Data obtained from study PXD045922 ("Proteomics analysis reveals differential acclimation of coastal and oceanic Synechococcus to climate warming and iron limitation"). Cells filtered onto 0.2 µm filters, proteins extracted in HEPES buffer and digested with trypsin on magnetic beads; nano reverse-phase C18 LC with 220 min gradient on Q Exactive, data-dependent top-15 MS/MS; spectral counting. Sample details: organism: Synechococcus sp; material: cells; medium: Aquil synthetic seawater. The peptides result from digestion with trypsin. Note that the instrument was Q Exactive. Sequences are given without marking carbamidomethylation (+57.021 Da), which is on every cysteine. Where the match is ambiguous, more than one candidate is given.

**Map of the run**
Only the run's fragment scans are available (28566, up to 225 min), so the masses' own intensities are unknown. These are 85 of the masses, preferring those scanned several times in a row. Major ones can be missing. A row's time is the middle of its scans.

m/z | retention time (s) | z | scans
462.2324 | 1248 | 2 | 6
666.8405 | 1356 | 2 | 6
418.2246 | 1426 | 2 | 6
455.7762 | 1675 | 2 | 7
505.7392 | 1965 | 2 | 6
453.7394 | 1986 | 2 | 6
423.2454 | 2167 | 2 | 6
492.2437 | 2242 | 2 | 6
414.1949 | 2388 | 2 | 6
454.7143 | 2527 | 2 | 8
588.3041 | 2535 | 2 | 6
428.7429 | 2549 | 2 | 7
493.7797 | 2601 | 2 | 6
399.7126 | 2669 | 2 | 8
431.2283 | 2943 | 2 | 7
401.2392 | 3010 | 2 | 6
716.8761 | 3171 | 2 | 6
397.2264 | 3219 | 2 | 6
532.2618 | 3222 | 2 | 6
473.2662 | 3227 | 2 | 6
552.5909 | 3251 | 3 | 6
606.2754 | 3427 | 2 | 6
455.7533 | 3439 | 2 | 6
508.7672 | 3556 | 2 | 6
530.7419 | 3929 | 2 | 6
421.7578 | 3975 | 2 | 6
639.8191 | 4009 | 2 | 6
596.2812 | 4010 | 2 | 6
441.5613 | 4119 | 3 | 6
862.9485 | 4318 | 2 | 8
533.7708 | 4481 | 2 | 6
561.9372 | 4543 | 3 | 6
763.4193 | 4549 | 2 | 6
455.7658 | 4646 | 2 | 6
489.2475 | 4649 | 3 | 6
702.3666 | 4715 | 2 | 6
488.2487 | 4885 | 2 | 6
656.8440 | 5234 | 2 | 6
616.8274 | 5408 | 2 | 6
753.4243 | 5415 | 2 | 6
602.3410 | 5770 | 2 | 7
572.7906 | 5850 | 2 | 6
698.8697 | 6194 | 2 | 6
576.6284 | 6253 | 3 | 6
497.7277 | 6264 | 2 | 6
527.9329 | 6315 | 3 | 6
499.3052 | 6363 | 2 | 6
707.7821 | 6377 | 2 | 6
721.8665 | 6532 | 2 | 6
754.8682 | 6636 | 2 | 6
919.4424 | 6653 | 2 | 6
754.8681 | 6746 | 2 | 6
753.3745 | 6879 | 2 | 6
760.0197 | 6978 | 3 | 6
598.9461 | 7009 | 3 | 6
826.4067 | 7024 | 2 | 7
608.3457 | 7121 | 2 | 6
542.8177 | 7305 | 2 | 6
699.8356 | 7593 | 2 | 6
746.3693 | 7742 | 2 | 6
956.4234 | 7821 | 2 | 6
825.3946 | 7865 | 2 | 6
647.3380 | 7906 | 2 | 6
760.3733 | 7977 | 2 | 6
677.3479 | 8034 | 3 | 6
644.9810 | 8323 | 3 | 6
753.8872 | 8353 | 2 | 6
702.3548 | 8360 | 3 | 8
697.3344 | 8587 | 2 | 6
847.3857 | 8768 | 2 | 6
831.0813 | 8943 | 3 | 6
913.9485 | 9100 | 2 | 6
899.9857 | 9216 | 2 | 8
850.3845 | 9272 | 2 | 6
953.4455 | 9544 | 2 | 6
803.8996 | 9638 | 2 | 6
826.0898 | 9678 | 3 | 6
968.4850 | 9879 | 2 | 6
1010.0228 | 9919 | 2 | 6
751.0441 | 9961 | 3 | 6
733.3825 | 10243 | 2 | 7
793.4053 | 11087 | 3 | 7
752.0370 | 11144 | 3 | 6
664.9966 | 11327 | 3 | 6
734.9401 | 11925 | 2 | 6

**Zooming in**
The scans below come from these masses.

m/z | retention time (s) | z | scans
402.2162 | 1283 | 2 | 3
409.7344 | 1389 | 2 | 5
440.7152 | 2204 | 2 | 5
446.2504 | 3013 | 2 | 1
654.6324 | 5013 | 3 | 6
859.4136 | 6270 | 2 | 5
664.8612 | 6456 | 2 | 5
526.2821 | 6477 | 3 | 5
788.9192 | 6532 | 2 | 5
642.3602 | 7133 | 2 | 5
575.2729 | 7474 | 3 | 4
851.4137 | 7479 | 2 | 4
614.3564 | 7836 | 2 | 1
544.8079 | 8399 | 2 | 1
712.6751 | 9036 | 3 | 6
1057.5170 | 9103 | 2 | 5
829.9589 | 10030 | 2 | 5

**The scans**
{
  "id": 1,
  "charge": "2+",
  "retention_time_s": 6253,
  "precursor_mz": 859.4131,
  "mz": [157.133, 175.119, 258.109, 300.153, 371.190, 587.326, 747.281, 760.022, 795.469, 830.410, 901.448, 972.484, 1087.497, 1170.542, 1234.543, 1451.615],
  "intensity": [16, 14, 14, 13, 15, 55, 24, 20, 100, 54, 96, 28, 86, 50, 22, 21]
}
Assignments: a2 = 157.133, y1 = 175.119, int AGE = 258.109, int GEL = 300.153, b4 = 371.190, y6 = 587.326, y8 = 830.410, y9 = 901.448, y10 = 972.484, y11 = 1087.497, y12-CH4SO = 1170.542, y12 = 1234.543
Top hit: LAGELM[+15.9949]DAANEAGNAVR (prob. 0.99)

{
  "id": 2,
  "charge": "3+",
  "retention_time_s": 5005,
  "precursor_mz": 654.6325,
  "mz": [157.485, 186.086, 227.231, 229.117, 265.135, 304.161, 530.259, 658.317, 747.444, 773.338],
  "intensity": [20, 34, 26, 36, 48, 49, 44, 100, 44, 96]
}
Assignments: b2 = 186.086, int EV = 229.117, y2 = 304.161, y4 = 530.259, y6 = 658.317, y7 = 773.338
Top hit: GQAEVQNYADIDGAPEER (prob. 0.90)

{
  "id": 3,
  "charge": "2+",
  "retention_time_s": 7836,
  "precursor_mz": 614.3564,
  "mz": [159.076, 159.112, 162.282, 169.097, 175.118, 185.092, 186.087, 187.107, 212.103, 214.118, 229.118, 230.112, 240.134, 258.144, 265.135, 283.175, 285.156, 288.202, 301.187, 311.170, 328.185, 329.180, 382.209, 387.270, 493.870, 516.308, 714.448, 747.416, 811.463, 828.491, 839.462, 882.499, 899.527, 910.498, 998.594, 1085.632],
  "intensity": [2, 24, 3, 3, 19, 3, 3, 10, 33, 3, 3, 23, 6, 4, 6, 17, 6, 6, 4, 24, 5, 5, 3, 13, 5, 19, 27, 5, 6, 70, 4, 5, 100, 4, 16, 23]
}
Assignments: int AS = 159.076, int SV-CO = 159.112, int SV-H2O = 169.097, y1 = 175.118, int AN = 186.087, int SV = 187.107, b3-H2O = 212.103, int NV = 214.118, int VE = 229.118, b3 = 230.112, int ASV-H2O = 240.134, int ASV = 258.144, int VAN = 285.156, y2 = 288.202, a4 = 301.187, b4-H2O = 311.170, int VVE = 328.185, b4 = 329.180, b5-H2O = 382.209, y3 = 387.270, y4 = 516.308, y6 = 714.448, y7-NH3 = 811.463, y7 = 828.491, y8-NH3 = 882.499, y8 = 899.527, y9 = 998.594, y10 = 1085.632
Top hit: AASVANVVEVLR (prob. 0.99)

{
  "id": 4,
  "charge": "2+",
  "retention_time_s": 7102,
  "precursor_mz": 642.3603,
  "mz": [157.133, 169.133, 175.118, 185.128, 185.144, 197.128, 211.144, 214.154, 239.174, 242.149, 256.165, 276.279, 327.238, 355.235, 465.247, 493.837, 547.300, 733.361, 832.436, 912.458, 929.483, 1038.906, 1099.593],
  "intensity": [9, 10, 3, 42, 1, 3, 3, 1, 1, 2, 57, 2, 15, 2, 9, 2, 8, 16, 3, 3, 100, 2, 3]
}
Assignments: a2 = 157.133, int VP-CO = 169.133, y1 = 175.118, b2 = 185.128, int VP = 197.128, int AAV = 242.149, b3 = 256.165, a4 = 327.238, b4 = 355.235, y9²⁺ = 465.247, y5 = 547.300, y7 = 733.361, y8 = 832.436, y9-NH3 = 912.458, y9 = 929.483, y11 = 1099.593
Top hit: IAAVPVGEAMLGR (prob. 0.99)

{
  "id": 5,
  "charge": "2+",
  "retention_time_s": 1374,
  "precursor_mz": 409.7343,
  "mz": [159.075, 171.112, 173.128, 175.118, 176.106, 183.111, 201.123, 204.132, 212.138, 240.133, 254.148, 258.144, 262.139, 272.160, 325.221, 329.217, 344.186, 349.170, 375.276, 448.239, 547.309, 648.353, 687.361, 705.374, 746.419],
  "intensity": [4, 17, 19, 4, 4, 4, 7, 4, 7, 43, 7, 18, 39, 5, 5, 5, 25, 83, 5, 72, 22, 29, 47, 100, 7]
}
Assignments: int GT = 159.075, b2 = 171.112, int TV-CO = 173.128, int TV-H2O = 183.111, int TV = 201.123, int GTV-H2O = 240.133, b3-H2O = 254.148, int GTV = 258.144, y2 = 262.139, b3 = 272.160, y7-H2O²⁺ = 344.186, y3 = 349.170, y4 = 448.239, y5 = 547.309, y6 = 648.353, y7-H2O = 687.361, y7 = 705.374
Top hit: IGTVVSDK (prob. 0.99)

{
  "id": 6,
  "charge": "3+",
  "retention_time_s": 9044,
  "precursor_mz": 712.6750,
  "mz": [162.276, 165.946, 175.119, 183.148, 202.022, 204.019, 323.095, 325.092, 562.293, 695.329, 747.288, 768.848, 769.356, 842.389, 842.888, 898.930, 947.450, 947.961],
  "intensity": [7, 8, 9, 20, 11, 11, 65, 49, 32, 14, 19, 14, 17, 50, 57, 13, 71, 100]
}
Assignments: y1 = 175.119, y5 = 562.293, y14²⁺ = 768.848, y14²⁺ M+1 = 769.356, y15²⁺ = 842.389, y15²⁺ M+1 = 842.888, y16²⁺ = 898.930, y17²⁺ = 947.450
Top hit: GGQPLFFGEGTYANLSQTAR + a sodium ion in place of a proton (+21.982 Da) (site open) (prob. 0.40)

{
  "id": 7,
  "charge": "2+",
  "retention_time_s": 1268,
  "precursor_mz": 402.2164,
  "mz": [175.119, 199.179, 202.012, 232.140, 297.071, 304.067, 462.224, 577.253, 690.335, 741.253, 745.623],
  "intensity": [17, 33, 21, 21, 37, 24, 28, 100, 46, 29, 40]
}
Assignments: y1 = 175.119, a2 = 199.179, y2 = 232.140, y4 = 462.224, y5 = 577.253, y6 = 690.335
Top hit: ILDTEGR (prob. 0.99)

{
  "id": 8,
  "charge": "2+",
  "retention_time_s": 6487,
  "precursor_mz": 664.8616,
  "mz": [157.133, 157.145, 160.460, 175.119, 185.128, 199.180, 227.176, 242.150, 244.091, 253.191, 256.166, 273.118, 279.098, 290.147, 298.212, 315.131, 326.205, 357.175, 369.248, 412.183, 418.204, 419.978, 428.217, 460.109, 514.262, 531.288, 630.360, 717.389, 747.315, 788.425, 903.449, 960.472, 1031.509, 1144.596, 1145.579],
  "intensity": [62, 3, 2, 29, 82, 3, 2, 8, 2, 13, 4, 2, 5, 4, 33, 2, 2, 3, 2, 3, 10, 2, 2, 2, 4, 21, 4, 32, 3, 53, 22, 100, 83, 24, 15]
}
Assignments: a2 = 157.133, y1 = 175.119, b2 = 185.128, int LL-CO = 199.180, int LL = 227.176, int LQ = 242.150, int QD = 244.091, y2-NH3 = 273.118, y2 = 290.147, b3 = 298.212, int AGDA = 315.131, int LQD = 357.175, b4 = 369.248, y3 = 418.204, y4-NH3 = 514.262, y4 = 531.288, y5 = 630.360, y6 = 717.389, y7 = 788.425, y8 = 903.449, y9 = 960.472, y10 = 1031.509, y11 = 1144.596
Top hit: ALLAGDASVLQDR (prob. 0.99)

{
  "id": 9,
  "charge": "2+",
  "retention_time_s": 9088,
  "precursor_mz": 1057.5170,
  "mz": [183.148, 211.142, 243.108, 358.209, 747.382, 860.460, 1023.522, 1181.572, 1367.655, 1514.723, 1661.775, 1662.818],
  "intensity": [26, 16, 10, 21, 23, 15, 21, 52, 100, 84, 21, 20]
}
Assignments: int PL-CO = 183.148, int PL = 211.142, b3 = 243.108, b7 = 747.382, y8 = 860.460, y9 = 1023.522, y13 = 1367.655, y14 = 1514.723, y15 = 1661.775
Top hit: GGQPLFFGEGTYANLSQTAR (prob. 0.90)

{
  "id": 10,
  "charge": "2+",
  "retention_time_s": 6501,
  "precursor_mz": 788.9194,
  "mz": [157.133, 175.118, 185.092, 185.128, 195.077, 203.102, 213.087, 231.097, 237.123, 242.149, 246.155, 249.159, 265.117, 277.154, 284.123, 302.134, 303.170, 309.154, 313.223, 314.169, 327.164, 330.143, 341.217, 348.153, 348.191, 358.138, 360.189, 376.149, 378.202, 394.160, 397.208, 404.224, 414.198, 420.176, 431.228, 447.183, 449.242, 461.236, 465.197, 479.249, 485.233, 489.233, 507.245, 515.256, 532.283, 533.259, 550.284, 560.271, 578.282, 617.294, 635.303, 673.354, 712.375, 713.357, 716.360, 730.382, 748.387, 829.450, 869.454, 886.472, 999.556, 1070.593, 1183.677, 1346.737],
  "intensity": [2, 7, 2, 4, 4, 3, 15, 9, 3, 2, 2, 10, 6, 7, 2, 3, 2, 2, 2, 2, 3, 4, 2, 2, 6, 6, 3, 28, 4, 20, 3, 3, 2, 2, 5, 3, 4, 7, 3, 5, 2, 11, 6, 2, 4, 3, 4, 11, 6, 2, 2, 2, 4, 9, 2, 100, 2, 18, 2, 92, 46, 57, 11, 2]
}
Assignments: int IA-CO = 157.133, y1 = 175.118, int IA = 185.128, a2 = 203.102, b2-H2O = 213.087, b2 = 231.097, int TY-CO = 237.123, int ALG = 242.149, y2 = 246.155, int YI-CO = 249.159, int TY = 265.117, int YI = 277.154, int PTQ-H2O = 309.154, int PTQ = 327.164, int ALGV = 341.217, int YIA = 348.191, int TYI-H2O = 360.189, b3-H2O = 376.149, int TYI = 378.202, b3 = 394.160, y4 = 404.224, int PTQS = 414.198, a4 = 479.249, int PTQSA = 485.233, b4-H2O = 489.233, b4 = 507.245, y5-NH3 = 515.256, y5 = 532.283, a5 = 550.284, b5-H2O = 560.271, b5 = 578.282, b6-H2O = 673.354, y7-H2O = 712.375, y7-NH3 = 713.357, y7 = 730.382, b7 = 748.387, y8 = 829.450, y9-NH3 = 869.454, y9 = 886.472, y10 = 999.556, y11 = 1070.593, y12 = 1183.677, y13 = 1346.737
Top hit: ETYIALGVPTQSAAR (prob. 0.99)

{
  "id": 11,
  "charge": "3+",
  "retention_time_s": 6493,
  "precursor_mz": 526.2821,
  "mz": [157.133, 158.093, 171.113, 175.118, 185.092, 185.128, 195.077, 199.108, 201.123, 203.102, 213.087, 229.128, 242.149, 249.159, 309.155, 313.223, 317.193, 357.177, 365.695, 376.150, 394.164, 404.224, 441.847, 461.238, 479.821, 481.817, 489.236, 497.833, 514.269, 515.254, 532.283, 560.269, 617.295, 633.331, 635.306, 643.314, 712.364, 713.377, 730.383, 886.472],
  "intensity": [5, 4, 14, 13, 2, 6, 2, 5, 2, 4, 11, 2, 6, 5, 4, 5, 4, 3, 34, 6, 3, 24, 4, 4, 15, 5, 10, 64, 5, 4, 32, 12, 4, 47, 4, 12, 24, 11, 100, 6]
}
The same neutral mass as scan 10, at another charge and at about the same time. Shared peaks include scan 10's b3, y1, y4, y5, y7 and y9.
Assignments: int IA-CO = 157.133, y1-NH3 = 158.093, int LG = 171.113, y1 = 175.118, int IA = 185.128, int PT = 199.108, a2 = 203.102, b2-H2O = 213.087, y2-NH3 = 229.128, int ALG = 242.149, y3 = 317.193, y7²⁺ = 365.695, b3-H2O = 376.150, b3 = 394.164, y4 = 404.224, b4-H2O = 489.236, y5-H2O = 514.269, y5-NH3 = 515.254, y5 = 532.283, b5-H2O = 560.269, y6 = 633.331, y7 = 730.383, y9 = 886.472
Top hit: ETYIALGVPTQSAAR (prob. 0.99)

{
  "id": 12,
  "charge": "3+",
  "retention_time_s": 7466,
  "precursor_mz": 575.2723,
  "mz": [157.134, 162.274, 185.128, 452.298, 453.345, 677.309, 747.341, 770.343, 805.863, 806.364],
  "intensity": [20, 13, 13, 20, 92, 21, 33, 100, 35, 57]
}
Assignments: -
Top hit: unidentified

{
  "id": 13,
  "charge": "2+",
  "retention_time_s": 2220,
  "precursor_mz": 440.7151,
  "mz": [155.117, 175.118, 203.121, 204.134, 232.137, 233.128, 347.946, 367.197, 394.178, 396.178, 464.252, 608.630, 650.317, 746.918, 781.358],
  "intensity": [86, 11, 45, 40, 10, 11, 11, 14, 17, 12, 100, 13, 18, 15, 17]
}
Assignments: a2 = 203.121, y2 = 204.134, y3 = 367.197, y4 = 464.252, y6 = 650.317, y7 = 781.358
Top hit: VMADPYGK (prob. 0.99)

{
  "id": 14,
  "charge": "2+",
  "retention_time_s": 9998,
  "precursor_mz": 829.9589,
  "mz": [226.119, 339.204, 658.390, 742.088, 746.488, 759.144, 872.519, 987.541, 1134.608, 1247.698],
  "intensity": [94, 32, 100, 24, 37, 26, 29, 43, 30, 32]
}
Assignments: int PQ = 226.119, int PQL = 339.204, y6 = 658.390, y8 = 872.519, y9 = 987.541, y10 = 1134.608, y11 = 1247.698
Top hit: VSPQLFDTLPLSSVR (prob. 0.90)

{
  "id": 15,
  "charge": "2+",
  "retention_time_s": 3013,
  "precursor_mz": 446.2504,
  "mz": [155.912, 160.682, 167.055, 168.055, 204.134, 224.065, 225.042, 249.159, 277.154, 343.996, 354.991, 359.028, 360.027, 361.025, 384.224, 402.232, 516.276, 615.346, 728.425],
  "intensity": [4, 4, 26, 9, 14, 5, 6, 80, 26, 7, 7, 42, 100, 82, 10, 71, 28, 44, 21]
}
Assignments: y2 = 204.134, a2 = 249.159, b2 = 277.154, y4-H2O = 384.224, y4 = 402.232, y5 = 516.276, y6 = 615.346, y7 = 728.425
Top hit: YLVNPTGK (prob. 0.99)

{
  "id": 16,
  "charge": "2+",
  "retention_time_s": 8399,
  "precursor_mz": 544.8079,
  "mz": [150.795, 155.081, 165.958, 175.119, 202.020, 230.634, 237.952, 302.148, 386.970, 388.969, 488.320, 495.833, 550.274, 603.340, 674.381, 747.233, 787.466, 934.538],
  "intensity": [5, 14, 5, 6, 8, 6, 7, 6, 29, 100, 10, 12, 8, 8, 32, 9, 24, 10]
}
Assignments: b2 = 155.081, y1 = 175.119, b3 = 302.148, y4 = 488.320, y5 = 603.340, y6 = 674.381, y7 = 787.466, y8 = 934.538
Top hit: GPFIADSLLR (prob. 0.99)

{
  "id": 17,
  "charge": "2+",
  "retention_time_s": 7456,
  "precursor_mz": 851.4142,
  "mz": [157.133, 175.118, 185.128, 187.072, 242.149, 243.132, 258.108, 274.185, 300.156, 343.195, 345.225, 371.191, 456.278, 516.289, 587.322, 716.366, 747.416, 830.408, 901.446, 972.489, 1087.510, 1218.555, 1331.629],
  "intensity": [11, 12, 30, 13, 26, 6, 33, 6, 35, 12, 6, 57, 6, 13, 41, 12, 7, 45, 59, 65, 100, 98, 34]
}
Compared with scan 1, the neutral mass is about 16.00 Da lighter. The peaks in common include that scan's b4, y1, y6, y8, y9, y10 and y11. Moved by the same mass: that scan's y12 to 1218.555.
Assignments: a2 = 157.133, y1 = 175.118, b2 = 185.128, int GE = 187.072, b3 = 242.149, int EL = 243.132, int AGE = 258.108, y2 = 274.185, int GEL = 300.156, a4 = 343.195, y3 = 345.225, b4 = 371.191, y5 = 516.289, y6 = 587.322, y7 = 716.366, y8 = 830.408, y9 = 901.446, y10 = 972.489, y11 = 1087.510, y12 = 1218.555, y13 = 1331.629
Top hit: LAGELMDAANEAGNAVR (prob. 0.99)

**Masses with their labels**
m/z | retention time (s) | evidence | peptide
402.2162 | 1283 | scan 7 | ILDTEGR
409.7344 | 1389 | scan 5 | IGTVVSDK
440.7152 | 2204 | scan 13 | VMADPYGK
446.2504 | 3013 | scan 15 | YLVNPTGK
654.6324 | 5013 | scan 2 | GQAEVQNYADIDGAPEER
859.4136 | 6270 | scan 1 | LAGELM[+15.9949]DAANEAGNAVR
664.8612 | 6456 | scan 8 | ALLAGDASVLQDR
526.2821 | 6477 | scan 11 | ETYIALGVPTQSAAR
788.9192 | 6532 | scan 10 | ETYIALGVPTQSAAR
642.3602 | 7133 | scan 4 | IAAVPVGEAMLGR
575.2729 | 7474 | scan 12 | unassigned
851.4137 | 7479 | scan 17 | LAGELMDAANEAGNAVR
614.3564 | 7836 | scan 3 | AASVANVVEVLR
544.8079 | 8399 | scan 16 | GPFIADSLLR
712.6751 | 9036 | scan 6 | GGQPLFFGEGTYANLSQTAR + a sodium ion in place of a proton (+21.982 Da) (site open) (only a guess)
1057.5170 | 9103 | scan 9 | GGQPLFFGEGTYANLSQTAR
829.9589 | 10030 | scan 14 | VSPQLFDTLPLSSVR